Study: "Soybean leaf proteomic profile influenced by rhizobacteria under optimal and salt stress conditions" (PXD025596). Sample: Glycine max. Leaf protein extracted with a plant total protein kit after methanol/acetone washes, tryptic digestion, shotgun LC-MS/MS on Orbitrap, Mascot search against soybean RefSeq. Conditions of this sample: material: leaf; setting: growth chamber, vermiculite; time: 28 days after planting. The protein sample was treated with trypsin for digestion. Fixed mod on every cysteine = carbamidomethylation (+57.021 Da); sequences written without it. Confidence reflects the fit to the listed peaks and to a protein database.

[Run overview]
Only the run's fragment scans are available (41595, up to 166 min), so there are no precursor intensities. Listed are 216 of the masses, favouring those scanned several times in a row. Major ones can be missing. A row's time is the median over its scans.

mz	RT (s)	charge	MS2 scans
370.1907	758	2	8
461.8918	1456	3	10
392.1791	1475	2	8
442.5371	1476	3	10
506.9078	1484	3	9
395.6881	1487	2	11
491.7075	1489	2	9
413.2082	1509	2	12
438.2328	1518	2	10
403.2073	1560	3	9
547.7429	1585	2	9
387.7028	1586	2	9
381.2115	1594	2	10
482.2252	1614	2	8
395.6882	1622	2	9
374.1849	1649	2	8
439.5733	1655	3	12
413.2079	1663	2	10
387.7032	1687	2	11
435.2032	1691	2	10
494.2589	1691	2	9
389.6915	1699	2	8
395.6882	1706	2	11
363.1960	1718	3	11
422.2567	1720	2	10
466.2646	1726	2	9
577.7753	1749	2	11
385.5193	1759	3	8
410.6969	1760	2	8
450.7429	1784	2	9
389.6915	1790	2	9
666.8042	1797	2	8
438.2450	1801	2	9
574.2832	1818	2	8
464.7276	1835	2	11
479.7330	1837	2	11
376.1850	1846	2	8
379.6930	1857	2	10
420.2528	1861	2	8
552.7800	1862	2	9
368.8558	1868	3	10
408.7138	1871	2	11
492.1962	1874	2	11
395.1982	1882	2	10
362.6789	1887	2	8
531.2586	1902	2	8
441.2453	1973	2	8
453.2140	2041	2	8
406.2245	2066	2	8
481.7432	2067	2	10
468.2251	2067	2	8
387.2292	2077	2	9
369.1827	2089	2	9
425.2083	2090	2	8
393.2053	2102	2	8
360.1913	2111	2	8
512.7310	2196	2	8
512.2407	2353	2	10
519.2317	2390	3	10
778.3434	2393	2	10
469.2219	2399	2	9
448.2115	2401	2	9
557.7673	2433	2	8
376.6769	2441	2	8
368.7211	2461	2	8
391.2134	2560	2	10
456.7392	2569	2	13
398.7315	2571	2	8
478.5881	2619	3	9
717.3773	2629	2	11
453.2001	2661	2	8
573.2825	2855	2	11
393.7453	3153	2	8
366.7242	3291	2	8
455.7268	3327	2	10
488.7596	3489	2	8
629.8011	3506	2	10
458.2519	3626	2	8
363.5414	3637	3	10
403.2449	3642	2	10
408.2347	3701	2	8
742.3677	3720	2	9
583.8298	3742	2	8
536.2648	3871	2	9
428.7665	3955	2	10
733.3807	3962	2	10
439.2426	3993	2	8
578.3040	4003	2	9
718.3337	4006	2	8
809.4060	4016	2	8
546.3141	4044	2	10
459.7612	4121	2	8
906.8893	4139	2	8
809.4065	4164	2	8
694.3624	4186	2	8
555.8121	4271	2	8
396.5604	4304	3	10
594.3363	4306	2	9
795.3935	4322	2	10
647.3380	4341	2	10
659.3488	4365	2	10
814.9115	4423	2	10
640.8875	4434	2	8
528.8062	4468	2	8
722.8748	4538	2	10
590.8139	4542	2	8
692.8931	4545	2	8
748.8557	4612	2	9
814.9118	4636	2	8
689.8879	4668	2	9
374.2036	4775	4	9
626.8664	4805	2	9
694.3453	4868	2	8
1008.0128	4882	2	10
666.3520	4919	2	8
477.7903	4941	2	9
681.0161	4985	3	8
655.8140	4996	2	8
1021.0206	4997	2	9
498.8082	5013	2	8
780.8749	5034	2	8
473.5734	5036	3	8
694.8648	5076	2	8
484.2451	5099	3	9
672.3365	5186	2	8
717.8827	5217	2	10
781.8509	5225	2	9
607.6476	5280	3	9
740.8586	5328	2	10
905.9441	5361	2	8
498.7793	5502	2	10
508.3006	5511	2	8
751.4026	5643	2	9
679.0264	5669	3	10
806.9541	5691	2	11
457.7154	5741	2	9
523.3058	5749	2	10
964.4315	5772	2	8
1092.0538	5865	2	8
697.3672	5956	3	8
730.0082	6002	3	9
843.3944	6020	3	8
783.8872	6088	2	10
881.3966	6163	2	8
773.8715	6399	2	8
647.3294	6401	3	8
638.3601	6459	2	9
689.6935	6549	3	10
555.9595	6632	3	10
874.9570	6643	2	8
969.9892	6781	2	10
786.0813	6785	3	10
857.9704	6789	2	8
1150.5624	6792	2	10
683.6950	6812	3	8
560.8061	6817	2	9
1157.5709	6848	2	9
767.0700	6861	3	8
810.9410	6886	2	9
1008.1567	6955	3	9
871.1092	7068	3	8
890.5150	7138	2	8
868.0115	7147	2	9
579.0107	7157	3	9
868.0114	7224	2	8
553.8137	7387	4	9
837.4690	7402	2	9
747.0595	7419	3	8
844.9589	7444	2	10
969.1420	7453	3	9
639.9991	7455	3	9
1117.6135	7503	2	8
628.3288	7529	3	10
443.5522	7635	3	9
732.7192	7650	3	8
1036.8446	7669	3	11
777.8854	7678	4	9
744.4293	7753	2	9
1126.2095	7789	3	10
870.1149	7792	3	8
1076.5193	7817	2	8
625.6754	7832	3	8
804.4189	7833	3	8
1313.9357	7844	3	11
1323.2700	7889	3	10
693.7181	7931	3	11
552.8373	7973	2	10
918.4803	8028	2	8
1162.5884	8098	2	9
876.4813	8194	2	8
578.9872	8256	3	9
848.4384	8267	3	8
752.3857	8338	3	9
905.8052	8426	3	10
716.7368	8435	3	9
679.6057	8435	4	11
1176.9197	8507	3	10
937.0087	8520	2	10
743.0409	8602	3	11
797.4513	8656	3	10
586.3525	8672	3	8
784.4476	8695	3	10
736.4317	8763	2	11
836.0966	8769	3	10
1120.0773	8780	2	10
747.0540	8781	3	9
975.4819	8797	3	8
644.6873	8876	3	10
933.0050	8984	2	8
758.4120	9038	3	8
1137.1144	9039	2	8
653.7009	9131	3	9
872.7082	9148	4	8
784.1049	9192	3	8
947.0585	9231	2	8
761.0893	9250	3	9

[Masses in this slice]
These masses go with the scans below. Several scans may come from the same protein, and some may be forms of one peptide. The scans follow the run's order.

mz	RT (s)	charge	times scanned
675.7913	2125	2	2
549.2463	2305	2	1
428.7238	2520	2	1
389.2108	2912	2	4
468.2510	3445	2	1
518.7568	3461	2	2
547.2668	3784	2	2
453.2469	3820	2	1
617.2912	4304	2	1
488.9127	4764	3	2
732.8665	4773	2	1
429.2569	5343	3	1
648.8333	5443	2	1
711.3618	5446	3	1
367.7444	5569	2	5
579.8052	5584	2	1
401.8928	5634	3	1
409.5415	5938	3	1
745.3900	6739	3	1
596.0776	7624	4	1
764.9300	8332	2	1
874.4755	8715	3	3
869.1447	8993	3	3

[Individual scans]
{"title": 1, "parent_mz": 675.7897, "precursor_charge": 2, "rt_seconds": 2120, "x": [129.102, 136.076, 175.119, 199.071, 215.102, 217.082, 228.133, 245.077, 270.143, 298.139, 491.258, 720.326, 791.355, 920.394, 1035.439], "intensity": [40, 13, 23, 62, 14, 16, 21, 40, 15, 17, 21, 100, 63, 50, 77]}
Ions assigned: 175.12 -> y1, 199.07 -> b2-H2O, 215.10 -> internal VD, 217.08 -> b2, 245.08 -> internal DE, 298.14 -> b3-H2O, 491.26 -> y4, 720.33 -> y7, 791.36 -> y8, 920.39 -> y9, 1035.44 -> y10
Putative IDs:
* ESVDEAGGDQTSR (0.99)
Protein: Uncharacterized protein (LOC100803366, I1KSX1)

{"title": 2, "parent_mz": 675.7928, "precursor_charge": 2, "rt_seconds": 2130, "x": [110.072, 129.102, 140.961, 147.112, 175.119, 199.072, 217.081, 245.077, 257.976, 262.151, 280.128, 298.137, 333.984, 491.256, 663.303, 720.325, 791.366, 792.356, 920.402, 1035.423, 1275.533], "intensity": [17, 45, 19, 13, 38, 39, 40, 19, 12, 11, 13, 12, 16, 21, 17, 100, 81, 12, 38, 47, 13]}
The same precursor as scan 1 and at about the same time. The peaks in common include that scan's b2, y1, y4, y7, y8, y9 and y10.
Ions assigned: 175.12 -> y1, 199.07 -> b2-H2O, 217.08 -> b2, 245.08 -> internal DE, 262.15 -> y2, 298.14 -> b3-H2O, 491.26 -> y4, 663.30 -> y6, 720.33 -> y7, 791.37 -> y8, 920.40 -> y9, 1035.42 -> y10
Putative IDs:
* ESVDEAGGDQTSR (0.99)
Protein: Uncharacterized protein (LOC100803366, I1KSX1)

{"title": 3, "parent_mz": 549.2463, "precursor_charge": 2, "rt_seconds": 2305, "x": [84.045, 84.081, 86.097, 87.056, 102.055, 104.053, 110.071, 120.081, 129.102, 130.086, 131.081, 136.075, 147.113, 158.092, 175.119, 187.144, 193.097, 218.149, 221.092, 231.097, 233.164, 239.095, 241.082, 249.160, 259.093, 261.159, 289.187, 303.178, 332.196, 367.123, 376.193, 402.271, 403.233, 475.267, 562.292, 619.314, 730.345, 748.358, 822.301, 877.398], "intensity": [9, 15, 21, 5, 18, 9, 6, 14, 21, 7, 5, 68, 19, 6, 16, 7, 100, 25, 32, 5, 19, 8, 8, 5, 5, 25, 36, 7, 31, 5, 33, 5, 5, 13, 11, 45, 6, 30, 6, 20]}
Ions assigned: 84.05 -> E-H2O immonium, 102.06 -> E immonium, 136.08 -> Y immonium, 158.09 -> y1-NH3, 175.12 -> y1, 193.10 -> a2, 221.09 -> b2, 231.10 -> internal EE-CO, 241.08 -> internal EE-H2O, 259.09 -> internal EE, 376.19 -> y4, 475.27 -> y5, 562.29 -> y6, 619.31 -> y7, 730.35 -> y8-H2O, 748.36 -> y8, 877.40 -> y9
Putative IDs:
* GYEEGSVGSGR (0.99)
Protein: POTRA domain-containing protein (LOC100801556, I1M513)

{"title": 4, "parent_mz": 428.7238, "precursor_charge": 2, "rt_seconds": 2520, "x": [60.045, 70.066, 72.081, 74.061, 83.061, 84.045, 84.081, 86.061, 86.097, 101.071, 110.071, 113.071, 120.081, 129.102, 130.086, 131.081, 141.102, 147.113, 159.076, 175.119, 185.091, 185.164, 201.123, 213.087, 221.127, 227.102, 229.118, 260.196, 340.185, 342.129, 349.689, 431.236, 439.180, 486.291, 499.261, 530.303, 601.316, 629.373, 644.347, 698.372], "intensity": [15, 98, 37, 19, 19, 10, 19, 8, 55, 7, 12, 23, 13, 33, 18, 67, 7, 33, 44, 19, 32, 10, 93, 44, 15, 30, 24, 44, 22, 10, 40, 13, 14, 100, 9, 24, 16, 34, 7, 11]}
Ions assigned: 60.05 -> S immonium, 70.07 -> P immonium, 84.05 -> E-H2O immonium, 84.08 -> K-NH3 immonium, 86.10 -> L/I immonium, 129.10 -> y1-H2O, 130.09 -> y1-NH3, 131.08 -> a2, 147.11 -> y1, 159.08 -> b2, 185.09 -> internal SP, 213.09 -> internal PD, 227.10 -> internal PE, 260.20 -> y2, 340.19 -> internal PEL, 342.13 -> internal DPE, 349.69 -> y6²⁺, 439.18 -> internal PDPE, 486.29 -> y4, 601.32 -> y5, 698.37 -> y6
Putative IDs:
* ASPDPELK (0.99)
Protein: Uncharacterized protein (LOC100777319, A0A0R0JBY6)

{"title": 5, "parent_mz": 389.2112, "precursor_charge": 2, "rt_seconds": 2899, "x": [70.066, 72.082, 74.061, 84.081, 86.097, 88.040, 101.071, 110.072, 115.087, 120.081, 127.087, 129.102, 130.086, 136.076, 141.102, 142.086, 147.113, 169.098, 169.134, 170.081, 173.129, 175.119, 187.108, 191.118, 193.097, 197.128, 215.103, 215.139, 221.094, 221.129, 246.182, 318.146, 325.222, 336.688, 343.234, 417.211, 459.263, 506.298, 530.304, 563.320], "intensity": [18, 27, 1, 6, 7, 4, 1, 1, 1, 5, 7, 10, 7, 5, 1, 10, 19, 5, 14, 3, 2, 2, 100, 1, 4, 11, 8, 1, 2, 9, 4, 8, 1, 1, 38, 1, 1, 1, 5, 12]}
Ions assigned: 70.07 -> P immonium, 72.08 -> V immonium, 84.08 -> K-NH3 immonium, 88.04 -> a1, 129.10 -> y1-H2O, 130.09 -> y1-NH3, 136.08 -> Y immonium, 147.11 -> y1, 169.13 -> internal PV-CO, 187.11 -> a2, 193.10 -> internal GY-CO, 197.13 -> internal PV, 215.10 -> b2, 221.09 -> internal GY, 246.18 -> y2, 318.15 -> internal GYP, 325.22 -> y3-H2O, 343.23 -> y3, 417.21 -> internal VGYP, 506.30 -> y4, 563.32 -> y5
Putative IDs:
* DVGYPVK (0.99)
Protein: alanine--glyoxylate transaminase (LOC100786630, K7MRF5)

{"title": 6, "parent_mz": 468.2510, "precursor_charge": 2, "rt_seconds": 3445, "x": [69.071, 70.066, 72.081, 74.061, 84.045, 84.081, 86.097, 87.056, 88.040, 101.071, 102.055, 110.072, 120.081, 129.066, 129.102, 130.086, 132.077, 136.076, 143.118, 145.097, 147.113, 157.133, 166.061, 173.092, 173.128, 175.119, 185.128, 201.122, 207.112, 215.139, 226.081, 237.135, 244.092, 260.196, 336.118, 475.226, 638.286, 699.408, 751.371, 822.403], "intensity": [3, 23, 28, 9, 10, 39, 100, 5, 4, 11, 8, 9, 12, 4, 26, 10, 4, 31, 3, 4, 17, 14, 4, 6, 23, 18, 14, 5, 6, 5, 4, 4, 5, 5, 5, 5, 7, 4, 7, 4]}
Ions assigned: 84.05 -> Q-NH3 immonium, 86.10 -> L/I immonium, 88.04 -> D immonium, 101.07 -> Q immonium, 136.08 -> Y immonium, 157.13 -> a2, 175.12 -> y1, 185.13 -> b2, 475.23 -> y4, 638.29 -> y5, 751.37 -> y6, 822.40 -> y7
Putative IDs:
* IALYQGDR (0.99)
Protein: peptidylprolyl isomerase (CYP35, I1LTT0)

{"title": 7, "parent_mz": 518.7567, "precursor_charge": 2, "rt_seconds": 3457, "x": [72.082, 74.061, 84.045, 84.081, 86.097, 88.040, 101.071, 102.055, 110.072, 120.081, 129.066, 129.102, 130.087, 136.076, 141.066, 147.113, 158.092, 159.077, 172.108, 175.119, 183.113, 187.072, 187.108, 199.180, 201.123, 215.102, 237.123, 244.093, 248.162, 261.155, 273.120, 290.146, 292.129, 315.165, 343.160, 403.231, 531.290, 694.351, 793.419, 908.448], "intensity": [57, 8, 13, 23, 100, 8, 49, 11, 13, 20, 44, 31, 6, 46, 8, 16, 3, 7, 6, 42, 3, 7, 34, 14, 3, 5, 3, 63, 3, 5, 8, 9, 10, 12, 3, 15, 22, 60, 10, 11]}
Ions assigned: 72.08 -> V immonium, 84.05 -> Q-NH3 immonium, 86.10 -> L/I immonium, 88.04 -> D immonium, 101.07 -> a2, 129.07 -> b2, 136.08 -> Y immonium, 158.09 -> y1-NH3, 159.08 -> internal AD-CO, 175.12 -> y1, 187.07 -> internal AD, 187.11 -> internal DV-CO, 215.10 -> internal DV, 244.09 -> b3, 273.12 -> y2-NH3, 290.15 -> y2, 292.13 -> internal YQ, 315.17 -> a4, 343.16 -> b4, 403.23 -> y3, 531.29 -> y4, 694.35 -> y5, 793.42 -> y6, 908.45 -> y7
Putative IDs:
* GADVYQIDR (0.99)
Protein: Uncharacterized protein (LOC100777319, A0A0R0JBY6)

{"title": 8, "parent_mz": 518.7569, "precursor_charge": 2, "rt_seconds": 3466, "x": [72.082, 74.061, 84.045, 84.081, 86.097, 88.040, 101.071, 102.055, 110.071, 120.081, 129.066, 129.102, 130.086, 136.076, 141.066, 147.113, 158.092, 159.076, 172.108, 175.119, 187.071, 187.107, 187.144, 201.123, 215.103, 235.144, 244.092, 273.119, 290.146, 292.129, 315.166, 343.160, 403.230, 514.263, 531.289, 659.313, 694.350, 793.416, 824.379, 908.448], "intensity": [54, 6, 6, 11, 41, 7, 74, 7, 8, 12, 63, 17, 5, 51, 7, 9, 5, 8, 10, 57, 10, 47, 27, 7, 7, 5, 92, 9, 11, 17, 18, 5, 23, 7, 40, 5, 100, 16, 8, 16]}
The same precursor as scan 7 and at about the same time. The peaks in common include that scan's b4, y1, y2, y3, y4, y5, y6 and y7.
Ions assigned: 72.08 -> V immonium, 84.05 -> Q-NH3 immonium, 86.10 -> L/I immonium, 88.04 -> D immonium, 101.07 -> a2, 129.07 -> b2, 136.08 -> Y immonium, 158.09 -> y1-NH3, 159.08 -> internal AD-CO, 175.12 -> y1, 187.07 -> internal AD, 187.11 -> internal DV-CO, 215.10 -> internal DV, 244.09 -> b3, 273.12 -> y2-NH3, 290.15 -> y2, 292.13 -> internal YQ, 315.17 -> a4, 343.16 -> b4, 403.23 -> y3, 514.26 -> y4-NH3, 531.29 -> y4, 694.35 -> y5, 793.42 -> y6, 908.45 -> y7
Putative IDs:
* GADVYQIDR (0.99)
Protein: Uncharacterized protein (LOC100777319, A0A0R0JBY6)

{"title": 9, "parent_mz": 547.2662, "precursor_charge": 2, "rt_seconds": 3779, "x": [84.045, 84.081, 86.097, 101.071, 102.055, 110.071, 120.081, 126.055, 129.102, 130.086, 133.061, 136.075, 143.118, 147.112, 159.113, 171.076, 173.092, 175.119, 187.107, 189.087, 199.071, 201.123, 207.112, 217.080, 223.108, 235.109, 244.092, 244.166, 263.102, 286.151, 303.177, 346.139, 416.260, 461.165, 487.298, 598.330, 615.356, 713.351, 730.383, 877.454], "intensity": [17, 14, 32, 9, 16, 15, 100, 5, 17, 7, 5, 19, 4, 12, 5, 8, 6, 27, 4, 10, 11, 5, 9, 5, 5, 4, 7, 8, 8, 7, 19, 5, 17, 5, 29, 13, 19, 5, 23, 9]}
Ions assigned: 84.05 -> E-H2O immonium, 86.10 -> L/I immonium, 101.07 -> Q immonium, 102.06 -> a1, 120.08 -> F immonium, 175.12 -> y1, 189.09 -> a2, 199.07 -> b2-H2O, 207.11 -> internal SF-CO, 217.08 -> b2, 235.11 -> internal SF, 244.09 -> internal DQ, 263.10 -> internal FD, 286.15 -> y2-NH3, 303.18 -> y2, 346.14 -> b3-H2O, 416.26 -> y3, 461.17 -> b4-H2O, 487.30 -> y4, 598.33 -> y5-NH3, 615.36 -> y5, 713.35 -> y6-NH3, 730.38 -> y6, 877.45 -> y7
Putative IDs:
* ESFDQAIQR (0.99)
Protein: Uncharacterized protein (LOC100777319, A0A0R0JBY6)

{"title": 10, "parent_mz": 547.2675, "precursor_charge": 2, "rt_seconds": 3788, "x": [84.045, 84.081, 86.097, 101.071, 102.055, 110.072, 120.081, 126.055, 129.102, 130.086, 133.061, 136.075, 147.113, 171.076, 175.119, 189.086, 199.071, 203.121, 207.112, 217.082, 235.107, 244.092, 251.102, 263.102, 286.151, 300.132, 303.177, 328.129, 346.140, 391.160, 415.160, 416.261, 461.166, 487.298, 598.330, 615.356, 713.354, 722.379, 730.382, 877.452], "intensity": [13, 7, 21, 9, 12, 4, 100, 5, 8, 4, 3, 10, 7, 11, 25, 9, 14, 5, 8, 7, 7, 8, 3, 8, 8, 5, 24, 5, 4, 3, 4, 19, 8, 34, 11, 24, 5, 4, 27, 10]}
Same precursor as scan 9 and at about the same time. Recurring here: scan 9's b2, y1, y2, y3, y4, y5, y6 and y7.
Ions assigned: 84.05 -> E-H2O immonium, 86.10 -> L/I immonium, 101.07 -> Q immonium, 102.06 -> a1, 120.08 -> F immonium, 175.12 -> y1, 189.09 -> a2, 199.07 -> b2-H2O, 207.11 -> internal SF-CO, 217.08 -> b2, 235.11 -> internal SF, 244.09 -> internal DQ, 263.10 -> internal FD, 286.15 -> y2-NH3, 303.18 -> y2, 346.14 -> b3-H2O, 391.16 -> internal FDQ, 416.26 -> y3, 461.17 -> b4-H2O, 487.30 -> y4, 598.33 -> y5-NH3, 615.36 -> y5, 713.35 -> y6-NH3, 730.38 -> y6, 877.45 -> y7
Putative IDs:
* ESFDQAIQR (0.99)
Protein: Uncharacterized protein (LOC100777319, A0A0R0JBY6)

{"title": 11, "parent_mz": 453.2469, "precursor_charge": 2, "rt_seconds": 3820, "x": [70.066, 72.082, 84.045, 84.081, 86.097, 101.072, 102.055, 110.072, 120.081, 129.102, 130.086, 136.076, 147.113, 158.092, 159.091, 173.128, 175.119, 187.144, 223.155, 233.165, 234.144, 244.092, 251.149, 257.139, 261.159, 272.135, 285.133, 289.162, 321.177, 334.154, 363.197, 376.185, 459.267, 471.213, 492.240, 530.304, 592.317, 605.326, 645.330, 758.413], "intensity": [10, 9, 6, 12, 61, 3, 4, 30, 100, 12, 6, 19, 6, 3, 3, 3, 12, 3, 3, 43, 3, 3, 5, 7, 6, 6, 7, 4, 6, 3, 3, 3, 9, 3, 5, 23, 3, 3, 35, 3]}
Ions assigned: 86.10 -> L/I immonium, 120.08 -> F immonium, 158.09 -> y1-NH3, 175.12 -> y1, 233.17 -> a2, 244.09 -> internal DAG, 257.14 -> y5-NH3²⁺, 261.16 -> b2, 272.14 -> y2-NH3, 289.16 -> y2, 376.19 -> b3, 459.27 -> y4, 530.30 -> y5, 645.33 -> y6, 758.41 -> y7
Putative IDs:
* FLDAGINR (0.95)
Protein: Uncharacterized protein (LOC100777319, A0A0R0JBY6)
Further peaks fit a co-eluting peptide: HLVNQYLESTR, 3+, precursor 453.91. Ions: 251.15 -> b2, 363.20 -> y3, 492.24 -> y4, 592.32 -> b5, 605.33 -> y5

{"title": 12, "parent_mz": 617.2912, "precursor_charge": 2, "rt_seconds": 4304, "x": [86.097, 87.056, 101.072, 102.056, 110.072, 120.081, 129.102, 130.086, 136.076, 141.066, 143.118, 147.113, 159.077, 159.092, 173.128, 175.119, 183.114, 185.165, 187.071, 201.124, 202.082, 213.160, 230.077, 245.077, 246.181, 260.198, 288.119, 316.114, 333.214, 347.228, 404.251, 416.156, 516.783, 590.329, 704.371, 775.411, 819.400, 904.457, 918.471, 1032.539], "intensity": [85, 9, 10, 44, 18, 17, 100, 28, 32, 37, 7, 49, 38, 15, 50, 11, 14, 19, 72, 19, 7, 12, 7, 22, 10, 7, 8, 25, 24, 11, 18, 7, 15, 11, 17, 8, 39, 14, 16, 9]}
Ions assigned: 87.06 -> N immonium, 102.06 -> E immonium, 129.10 -> y1-H2O, 130.09 -> y1-NH3, 147.11 -> y1, 159.08 -> a2, 159.09 -> W immonium, 187.07 -> b2, 246.18 -> y2, 288.12 -> a3, 316.11 -> b3, 333.21 -> y3, 404.25 -> y4, 416.16 -> internal DNW, 590.33 -> y5, 704.37 -> y6, 819.40 -> y7, 918.47 -> y8
Putative IDs:
* ADEVDNWASVK (0.99)
Protein: Uncharacterized protein (LOC100803366, I1KSX1)

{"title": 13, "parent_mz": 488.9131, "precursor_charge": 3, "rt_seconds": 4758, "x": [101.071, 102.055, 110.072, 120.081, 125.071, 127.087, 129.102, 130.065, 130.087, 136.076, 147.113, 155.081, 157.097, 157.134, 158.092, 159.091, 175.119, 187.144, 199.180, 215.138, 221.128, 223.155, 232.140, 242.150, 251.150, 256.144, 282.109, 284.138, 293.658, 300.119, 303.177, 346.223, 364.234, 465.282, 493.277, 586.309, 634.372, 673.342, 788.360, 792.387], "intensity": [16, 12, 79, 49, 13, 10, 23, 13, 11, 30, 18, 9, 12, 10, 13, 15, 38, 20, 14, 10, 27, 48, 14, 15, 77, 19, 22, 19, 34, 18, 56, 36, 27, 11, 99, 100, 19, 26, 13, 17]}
Ions assigned: 102.06 -> E immonium, 110.07 -> H immonium, 158.09 -> y1-NH3, 159.09 -> W immonium, 175.12 -> y1, 223.16 -> a2, 232.14 -> y2, 251.15 -> b2, 256.14 -> internal PW-CO, 282.11 -> internal PSD-H2O, 284.14 -> internal PW, 293.66 -> y5²⁺, 300.12 -> internal PSD, 303.18 -> y3, 346.22 -> b3-H2O, 364.23 -> b3, 465.28 -> a4, 493.28 -> b4, 586.31 -> y5, 673.34 -> y6, 792.39 -> b7
Putative IDs:
* HLLEPSDSPWAGR (0.99)
Protein: NAD-dependent epimerase/dehydratase domain-containing protein (GLYMA_12G084100, A0A0R0H2Q4)

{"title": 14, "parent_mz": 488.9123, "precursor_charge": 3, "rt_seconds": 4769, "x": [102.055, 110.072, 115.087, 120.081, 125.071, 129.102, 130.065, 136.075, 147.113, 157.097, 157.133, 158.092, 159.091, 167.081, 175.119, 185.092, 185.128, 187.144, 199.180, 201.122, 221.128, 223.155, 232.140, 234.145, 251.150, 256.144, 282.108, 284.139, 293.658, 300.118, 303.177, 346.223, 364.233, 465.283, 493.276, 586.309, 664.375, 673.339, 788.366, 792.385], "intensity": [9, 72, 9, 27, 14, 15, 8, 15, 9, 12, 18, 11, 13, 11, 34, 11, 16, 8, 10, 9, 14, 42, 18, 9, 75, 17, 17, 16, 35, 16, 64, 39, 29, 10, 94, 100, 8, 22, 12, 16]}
Same precursor as scan 13 and at about the same time. The peaks in common include that scan's b4, b7, y1, y2, y3, y5, y5²⁺ and y6.
Ions assigned: 102.06 -> E immonium, 110.07 -> H immonium, 157.10 -> internal PS-CO, 158.09 -> y1-NH3, 159.09 -> W immonium, 167.08 -> internal PS-H2O, 175.12 -> y1, 185.09 -> internal PS, 223.16 -> a2, 232.14 -> y2, 251.15 -> b2, 256.14 -> internal PW-CO, 282.11 -> internal PSD-H2O, 284.14 -> internal PW, 293.66 -> y5²⁺, 300.12 -> internal PSD, 303.18 -> y3, 346.22 -> b3-H2O, 364.23 -> b3, 465.28 -> a4, 493.28 -> b4, 586.31 -> y5, 673.34 -> y6, 788.37 -> y7, 792.39 -> b7
Putative IDs:
* HLLEPSDSPWAGR (0.99)
Protein: NAD-dependent epimerase/dehydratase domain-containing protein (GLYMA_12G084100, A0A0R0H2Q4)

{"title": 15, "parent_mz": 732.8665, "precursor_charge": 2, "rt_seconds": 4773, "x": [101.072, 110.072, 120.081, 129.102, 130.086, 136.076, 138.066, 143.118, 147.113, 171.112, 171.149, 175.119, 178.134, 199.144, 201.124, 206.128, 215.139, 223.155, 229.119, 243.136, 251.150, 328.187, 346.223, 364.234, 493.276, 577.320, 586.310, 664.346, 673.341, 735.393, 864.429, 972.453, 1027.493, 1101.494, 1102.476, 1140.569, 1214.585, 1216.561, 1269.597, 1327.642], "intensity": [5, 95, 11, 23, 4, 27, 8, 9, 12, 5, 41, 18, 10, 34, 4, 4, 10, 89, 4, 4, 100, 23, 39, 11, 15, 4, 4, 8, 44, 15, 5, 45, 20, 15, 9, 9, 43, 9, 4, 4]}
Same neutral mass as scan 13, in a different charge state and at about the same time. Shared peaks include that scan's b2, b3, b4, y1, y5 and y6.
Ions assigned: 110.07 -> H immonium, 175.12 -> y1, 215.14 -> internal LE-CO, 223.16 -> a2, 243.14 -> internal LE, 251.15 -> b2, 346.22 -> b3-H2O, 364.23 -> b3, 493.28 -> b4, 586.31 -> y5, 673.34 -> y6, 972.45 -> y9, 1101.49 -> y10, 1214.59 -> y11
Putative IDs:
* HLLEPSDSPWAGR (0.99)
Protein: NAD-dependent epimerase/dehydratase domain-containing protein (GLYMA_12G084100, A0A0R0H2Q4)

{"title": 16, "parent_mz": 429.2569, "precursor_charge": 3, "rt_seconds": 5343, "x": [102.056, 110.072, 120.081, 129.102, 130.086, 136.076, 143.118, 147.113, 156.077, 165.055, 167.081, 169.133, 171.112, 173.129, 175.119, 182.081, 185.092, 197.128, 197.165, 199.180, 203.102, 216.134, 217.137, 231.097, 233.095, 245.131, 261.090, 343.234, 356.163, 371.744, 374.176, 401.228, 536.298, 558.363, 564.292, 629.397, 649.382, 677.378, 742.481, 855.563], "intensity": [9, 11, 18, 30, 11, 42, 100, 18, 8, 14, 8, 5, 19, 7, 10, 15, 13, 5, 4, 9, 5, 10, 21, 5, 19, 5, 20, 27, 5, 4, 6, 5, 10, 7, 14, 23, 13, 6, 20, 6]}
Ions assigned: 102.06 -> E immonium, 129.10 -> y1-H2O, 130.09 -> y1-NH3, 143.12 -> a2, 147.11 -> y1, 169.13 -> internal PV-CO, 171.11 -> b2, 197.13 -> internal PV, 216.13 -> internal SK, 217.14 -> internal MI-CO, 233.10 -> internal EM-CO, 245.13 -> internal MI, 261.09 -> internal EM, 343.23 -> y3, 356.16 -> internal LEM-H2O, 371.74 -> y7²⁺, 374.18 -> internal LEM, 558.36 -> y5, 629.40 -> y6, 742.48 -> y7, 855.56 -> y8
Putative IDs:
* GLEMILASKPVK (0.99)
Protein: Uncharacterized protein (LOC100777319, A0A0R0JBY6)

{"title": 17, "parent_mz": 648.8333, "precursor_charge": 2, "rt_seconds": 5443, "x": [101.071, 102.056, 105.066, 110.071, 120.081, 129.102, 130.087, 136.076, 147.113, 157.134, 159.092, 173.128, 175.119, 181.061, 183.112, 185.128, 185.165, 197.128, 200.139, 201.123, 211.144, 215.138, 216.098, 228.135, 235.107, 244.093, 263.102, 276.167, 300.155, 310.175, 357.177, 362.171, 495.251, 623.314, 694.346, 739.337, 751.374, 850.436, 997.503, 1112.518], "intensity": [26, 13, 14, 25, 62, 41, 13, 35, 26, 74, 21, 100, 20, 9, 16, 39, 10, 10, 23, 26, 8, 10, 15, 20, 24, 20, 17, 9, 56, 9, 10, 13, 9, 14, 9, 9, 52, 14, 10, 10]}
Ions assigned: 120.08 -> F immonium, 129.10 -> y1-H2O, 130.09 -> y1-NH3, 147.11 -> y1, 157.13 -> a2, 185.13 -> b2, 216.10 -> internal GAS, 228.14 -> internal VGA, 235.11 -> internal DF-CO, 263.10 -> internal DF, 300.16 -> b3, 362.17 -> internal DFV, 495.25 -> y4, 623.31 -> y6, 694.35 -> y7, 751.37 -> y8, 850.44 -> y9, 997.50 -> y10, 1112.52 -> y11
Putative IDs:
* AIDFVGAGASNFK (0.99)
Protein: SSD domain-containing protein (LOC100795551, A0A0R0G729)

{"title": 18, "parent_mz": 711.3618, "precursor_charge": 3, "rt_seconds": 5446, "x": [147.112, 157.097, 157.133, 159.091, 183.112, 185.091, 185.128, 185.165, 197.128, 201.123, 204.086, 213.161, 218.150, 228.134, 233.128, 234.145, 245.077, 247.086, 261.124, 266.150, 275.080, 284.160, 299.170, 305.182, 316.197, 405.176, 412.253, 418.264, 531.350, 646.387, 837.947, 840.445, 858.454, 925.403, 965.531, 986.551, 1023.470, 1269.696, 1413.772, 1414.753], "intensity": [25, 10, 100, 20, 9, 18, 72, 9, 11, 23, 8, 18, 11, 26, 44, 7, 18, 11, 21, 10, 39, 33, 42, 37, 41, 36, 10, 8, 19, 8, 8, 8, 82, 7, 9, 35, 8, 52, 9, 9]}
Ions assigned: 147.11 -> y1, 157.10 -> internal SP-CO, 157.13 -> a2, 185.09 -> internal SP, 185.13 -> b2, 201.12 -> y2-NH3, 218.15 -> y2, 228.13 -> internal LN, 233.13 -> internal PY-CO, 247.09 -> internal NC-CO, 261.12 -> internal PY, 266.15 -> internal PSV-H2O, 275.08 -> internal NC, 284.16 -> internal PSV, 299.17 -> b3, 305.18 -> y3, 405.18 -> internal PYGS, 412.25 -> internal PSVK, 418.26 -> y4, 531.35 -> y5, 646.39 -> y6, 840.45 -> y8-H2O, 858.45 -> y8, 986.55 -> y9, 1269.70 -> y12, 1413.77 -> y14
Putative IDs:
* ALNCPYGSPSVKPDDLLSAK (0.99)
Protein: SSD domain-containing protein (LOC100795551, A0A0R0G729)

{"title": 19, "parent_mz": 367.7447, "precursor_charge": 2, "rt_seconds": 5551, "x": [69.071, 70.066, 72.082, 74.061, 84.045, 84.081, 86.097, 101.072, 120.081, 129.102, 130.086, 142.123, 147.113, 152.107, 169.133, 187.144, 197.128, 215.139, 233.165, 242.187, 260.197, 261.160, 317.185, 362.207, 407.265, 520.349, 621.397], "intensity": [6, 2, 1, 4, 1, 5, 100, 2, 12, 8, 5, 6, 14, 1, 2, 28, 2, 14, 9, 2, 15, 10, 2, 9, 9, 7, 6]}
Ions assigned: no assignments
Putative IDs: no reliable match

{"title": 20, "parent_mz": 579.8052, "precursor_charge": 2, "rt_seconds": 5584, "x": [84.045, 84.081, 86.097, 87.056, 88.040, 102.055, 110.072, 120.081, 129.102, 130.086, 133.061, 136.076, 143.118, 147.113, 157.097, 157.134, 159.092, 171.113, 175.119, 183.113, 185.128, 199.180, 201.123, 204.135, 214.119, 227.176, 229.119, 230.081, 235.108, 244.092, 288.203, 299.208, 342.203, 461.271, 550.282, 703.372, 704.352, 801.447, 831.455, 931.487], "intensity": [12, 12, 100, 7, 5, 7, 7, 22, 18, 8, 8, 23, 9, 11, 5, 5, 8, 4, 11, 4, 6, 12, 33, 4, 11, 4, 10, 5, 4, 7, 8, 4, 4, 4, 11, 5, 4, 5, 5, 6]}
Ions assigned: 84.05 -> E-H2O immonium, 84.08 -> K-NH3 immonium, 86.10 -> L/I immonium, 88.04 -> a1, 102.06 -> E immonium, 129.10 -> y1-H2O, 130.09 -> y1-NH3, 147.11 -> y1, 201.12 -> a2, 229.12 -> b2, 801.45 -> y8
Putative IDs:
* DLEAEAAQALK (0.90)
Protein: POTRA domain-containing protein (LOC100801556, I1M513)

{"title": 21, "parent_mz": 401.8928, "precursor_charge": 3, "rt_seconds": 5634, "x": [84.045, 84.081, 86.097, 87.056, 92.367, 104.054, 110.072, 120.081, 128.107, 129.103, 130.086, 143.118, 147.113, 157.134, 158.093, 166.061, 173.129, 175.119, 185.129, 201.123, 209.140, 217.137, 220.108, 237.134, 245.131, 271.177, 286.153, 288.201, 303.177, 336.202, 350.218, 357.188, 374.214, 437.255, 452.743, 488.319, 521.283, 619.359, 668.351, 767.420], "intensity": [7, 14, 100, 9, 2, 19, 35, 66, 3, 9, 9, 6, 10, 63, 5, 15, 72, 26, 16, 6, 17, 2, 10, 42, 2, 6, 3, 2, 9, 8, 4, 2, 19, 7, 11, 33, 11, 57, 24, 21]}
Ions assigned: 84.05 -> Q-NH3 immonium, 86.10 -> L/I immonium, 110.07 -> H immonium, 120.08 -> F immonium, 158.09 -> y1-NH3, 173.13 -> a2, 175.12 -> y1, 201.12 -> b2, 209.14 -> internal VH-CO, 237.13 -> internal VH, 286.15 -> y2-NH3, 303.18 -> y2, 336.20 -> internal VHV, 350.22 -> internal LVH, 357.19 -> y3-NH3, 374.21 -> y3, 437.26 -> b4, 452.74 -> y7²⁺, 521.28 -> y4, 668.35 -> y5, 767.42 -> y6
Putative IDs:
* SLVHVFFAQR (0.99)
Protein: Uncharacterized protein (LOC100777319, A0A0R0JBY6)

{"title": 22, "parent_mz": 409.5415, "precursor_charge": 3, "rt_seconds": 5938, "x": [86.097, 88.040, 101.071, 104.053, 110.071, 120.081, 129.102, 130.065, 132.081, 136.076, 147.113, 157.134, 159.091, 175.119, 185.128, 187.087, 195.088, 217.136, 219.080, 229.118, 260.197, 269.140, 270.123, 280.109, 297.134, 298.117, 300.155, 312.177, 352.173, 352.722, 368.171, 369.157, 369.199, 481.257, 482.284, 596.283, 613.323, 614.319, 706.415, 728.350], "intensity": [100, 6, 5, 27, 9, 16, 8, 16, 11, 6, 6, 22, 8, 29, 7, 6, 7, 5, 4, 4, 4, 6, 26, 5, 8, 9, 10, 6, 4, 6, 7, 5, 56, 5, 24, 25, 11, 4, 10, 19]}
Ions assigned: 86.10 -> L/I immonium, 88.04 -> D immonium, 101.07 -> a1, 104.05 -> M immonium, 110.07 -> H immonium, 157.13 -> internal AL-CO, 159.09 -> W immonium, 175.12 -> y1, 185.13 -> internal AL, 195.09 -> internal GH, 229.12 -> internal LD, 297.13 -> b2-H2O, 298.12 -> b2-NH3, 300.16 -> internal ALD, 312.18 -> y2, 352.17 -> y3-NH3, 368.17 -> b3-H2O, 369.16 -> b3-NH3, 369.20 -> y3, 481.26 -> b4-H2O, 482.28 -> y4, 596.28 -> b5-H2O, 613.32 -> y5, 728.35 -> y6
Putative IDs:
* QWALDMLGHR (0.99)
Protein: Uncharacterized protein (LOC100777319, A0A0R0JBY6)

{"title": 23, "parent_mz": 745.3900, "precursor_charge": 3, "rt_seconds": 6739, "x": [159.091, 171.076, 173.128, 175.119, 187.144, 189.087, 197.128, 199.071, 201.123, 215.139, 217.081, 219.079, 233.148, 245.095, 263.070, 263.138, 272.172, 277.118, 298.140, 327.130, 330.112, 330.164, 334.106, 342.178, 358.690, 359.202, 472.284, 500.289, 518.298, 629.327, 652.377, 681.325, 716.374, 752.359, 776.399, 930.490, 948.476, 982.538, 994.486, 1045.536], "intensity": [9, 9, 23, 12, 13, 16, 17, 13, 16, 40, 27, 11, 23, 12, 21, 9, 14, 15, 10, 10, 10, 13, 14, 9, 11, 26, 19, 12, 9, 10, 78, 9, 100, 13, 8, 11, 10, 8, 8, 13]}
Ions assigned: 175.12 -> y1, 330.16 -> internal DTI, 342.18 -> y3-NH3, 358.69 -> y6²⁺, 359.20 -> y3, 472.28 -> y4, 652.38 -> y6-CH4SO, 716.37 -> y6, 930.49 -> y8, 948.48 -> b11, 1045.54 -> y9
Putative IDs:
* LGSGVAAASAYLQDTIPM(+15.99)IPSR (0.90)
Protein: alanine--glyoxylate transaminase (LOC100786630, K7MRF5)

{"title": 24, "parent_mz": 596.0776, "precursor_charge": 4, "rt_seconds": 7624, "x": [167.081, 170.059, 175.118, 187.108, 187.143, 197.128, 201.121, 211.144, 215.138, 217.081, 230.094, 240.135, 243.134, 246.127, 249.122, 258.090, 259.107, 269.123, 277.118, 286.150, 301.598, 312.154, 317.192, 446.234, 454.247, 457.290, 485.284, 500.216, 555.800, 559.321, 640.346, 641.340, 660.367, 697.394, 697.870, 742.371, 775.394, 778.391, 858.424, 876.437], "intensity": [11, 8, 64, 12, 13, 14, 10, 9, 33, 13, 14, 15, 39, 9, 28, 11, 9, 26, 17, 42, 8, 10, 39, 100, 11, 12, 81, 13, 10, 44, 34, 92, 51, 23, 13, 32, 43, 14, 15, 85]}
Ions assigned: 175.12 -> y1, 187.11 -> internal SV, 187.14 -> internal IT-CO, 197.13 -> internal IT-H2O, 201.12 -> internal IS, 215.14 -> internal IT, 217.08 -> internal TD, 243.13 -> internal EI, 269.12 -> b2-NH3, 286.15 -> b2, 317.19 -> y3, 446.23 -> y4, 454.25 -> internal PGWI, 559.32 -> y5, 640.35 -> b11²⁺, 660.37 -> y6, 775.39 -> y7, 858.42 -> y8-H2O, 876.44 -> y8
Putative IDs:
* ERPKPGWISVEIITDTIEAAR (0.75)
* ERPKPGWLSVEIITDTIEAAR (0.15)
Mass alone cannot separate the I and L versions.
Protein: Uncharacterized protein (LOC100777319, A0A0R0JBY6)

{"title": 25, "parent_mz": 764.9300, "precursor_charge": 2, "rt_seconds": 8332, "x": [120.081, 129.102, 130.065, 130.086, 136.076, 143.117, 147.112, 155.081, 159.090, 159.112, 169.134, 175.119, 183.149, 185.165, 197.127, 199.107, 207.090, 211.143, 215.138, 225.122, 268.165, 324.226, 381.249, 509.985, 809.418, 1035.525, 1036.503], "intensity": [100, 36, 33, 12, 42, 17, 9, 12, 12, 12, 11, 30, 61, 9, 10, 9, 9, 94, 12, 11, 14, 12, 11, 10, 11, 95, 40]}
Ions assigned: 120.08 -> F immonium, 143.12 -> a2, 159.09 -> W immonium, 175.12 -> y1, 268.17 -> b3, 324.23 -> internal LPL, 381.25 -> b4, 1035.53 -> y8
Putative IDs:
* GLPLLPEWLSFTR (0.85)
* something else (0.15)
Protein: POTRA domain-containing protein (LOC100801556, I1M513)

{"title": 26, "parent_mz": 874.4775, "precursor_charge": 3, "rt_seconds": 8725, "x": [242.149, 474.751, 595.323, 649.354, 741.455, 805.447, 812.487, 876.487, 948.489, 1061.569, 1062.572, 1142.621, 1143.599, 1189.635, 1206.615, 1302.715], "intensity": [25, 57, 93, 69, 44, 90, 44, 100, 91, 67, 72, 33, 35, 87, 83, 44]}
Ions assigned: 242.15 -> internal LQ, 474.75 -> b9²⁺, 595.32 -> b11²⁺, 649.35 -> y5, 741.46 -> y7-CH4SO, 805.45 -> y7, 812.49 -> y8-CH4SO, 876.49 -> y8, 948.49 -> b9, 1061.57 -> b10, 1062.57 -> b10 isotope, 1142.62 -> y11-CH4SO, 1189.64 -> b11, 1206.62 -> y11, 1302.72 -> b12
Putative IDs:
* IGHLGNLNELQLLGCLAGVEM(+15.99)ILK (0.90)
Protein: alanine--glyoxylate transaminase (LOC100786630, K7MRF5)

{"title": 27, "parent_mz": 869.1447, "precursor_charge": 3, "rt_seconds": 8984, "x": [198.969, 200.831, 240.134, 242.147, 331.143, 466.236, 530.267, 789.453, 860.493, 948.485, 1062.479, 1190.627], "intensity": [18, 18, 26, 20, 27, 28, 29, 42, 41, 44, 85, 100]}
Against scan 26, the neutral mass is about 16.00 Da lighter. The peaks in common include that scan's b9. Shifted by that mass: scan 26's y7 to 789.45, y8 to 860.49, y11 to 1190.63.
Ions assigned: 331.14 -> internal LGC, 466.24 -> b9-NH3²⁺, 789.45 -> y7, 860.49 -> y8, 948.49 -> b9, 1190.63 -> y11
Putative IDs:
* IGHLGNLNELQLLGCLAGVEMILK (0.60)
* something else (0.40)
Protein: alanine--glyoxylate transaminase (LOC100786630, K7MRF5), if the peptide is right

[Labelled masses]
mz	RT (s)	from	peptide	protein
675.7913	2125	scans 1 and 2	ESVDEAGGDQTSR	Uncharacterized protein (I1KSX1)
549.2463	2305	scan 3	GYEEGSVGSGR	POTRA domain-containing protein (I1M513)
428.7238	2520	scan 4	ASPDPELK	Uncharacterized protein (A0A0R0JBY6)
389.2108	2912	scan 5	DVGYPVK	alanine--glyoxylate transaminase (K7MRF5)
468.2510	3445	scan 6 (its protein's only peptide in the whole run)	IALYQGDR	CYP35 (rests on one peptide)
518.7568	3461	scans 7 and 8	GADVYQIDR	Uncharacterized protein (A0A0R0JBY6)
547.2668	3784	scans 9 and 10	ESFDQAIQR	Uncharacterized protein (A0A0R0JBY6)
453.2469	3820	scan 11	FLDAGINR	Uncharacterized protein (A0A0R0JBY6)
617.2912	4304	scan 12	ADEVDNWASVK	Uncharacterized protein (I1KSX1)
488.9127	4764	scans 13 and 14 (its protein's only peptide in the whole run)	HLLEPSDSPWAGR	NAD-dependent epimerase/dehydratase domain-containing protein (A0A0R0H2Q4) (rests on one peptide)
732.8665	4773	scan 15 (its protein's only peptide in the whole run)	HLLEPSDSPWAGR	NAD-dependent epimerase/dehydratase domain-containing protein (A0A0R0H2Q4) (rests on one peptide)
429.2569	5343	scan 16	GLEMILASKPVK	Uncharacterized protein (A0A0R0JBY6)
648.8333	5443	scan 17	AIDFVGAGASNFK	SSD domain-containing protein (A0A0R0G729)
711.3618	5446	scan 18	ALNCPYGSPSVKPDDLLSAK	SSD domain-containing protein (A0A0R0G729)
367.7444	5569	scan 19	unlabelled	-
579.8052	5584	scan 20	DLEAEAAQALK	POTRA domain-containing protein (I1M513)
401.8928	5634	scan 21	SLVHVFFAQR	Uncharacterized protein (A0A0R0JBY6)
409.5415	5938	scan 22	QWALDMLGHR	Uncharacterized protein (A0A0R0JBY6)
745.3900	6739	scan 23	LGSGVAAASAYLQDTIPM(+15.99)IPSR	alanine--glyoxylate transaminase (K7MRF5)
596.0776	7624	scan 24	ERPKPGWISVEIITDTIEAAR (I or L uncertain)	Uncharacterized protein (A0A0R0JBY6)
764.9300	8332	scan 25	GLPLLPEWLSFTR	POTRA domain-containing protein (I1M513)
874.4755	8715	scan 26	IGHLGNLNELQLLGCLAGVEM(+15.99)ILK	alanine--glyoxylate transaminase (K7MRF5)
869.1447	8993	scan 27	IGHLGNLNELQLLGCLAGVEMILK (uncertain)	alanine--glyoxylate transaminase (K7MRF5), if the peptide is right

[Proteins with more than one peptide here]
- Scans 1, 2 and 12: 2 peptides of Uncharacterized protein (LOC100803366, I1KSX1). These scans cover residues 152-162 and 431-443 of its 551 residues.
- Scans 3, 20 and 25: 3 peptides of POTRA domain-containing protein (LOC100801556, I1M513). These scans cover residues 135-145, 531-543 and 588-598 of its 685 residues.
- Scans 4, 7, 8, 9, 10, 11, 16, 21, 22 and 24: 8 peptides of Uncharacterized protein (LOC100777319, A0A0R0JBY6). These scans cover residues 40-48, 80-100, 161-172, 197-206, 283-292, 345-352, 514-522 and 592-599 of its 724 residues.
- Scans 5, 23 and 26: 3 peptides of alanine--glyoxylate transaminase (LOC100786630, K7MRF5). These scans cover residues 348-400 of its 401 residues. Scan 27 may belong here too.
- Scans 17 and 18: 2 peptides of SSD domain-containing protein (LOC100795551, A0A0R0G729). These scans cover residues 51-70 and 175-187 of its 1287 residues.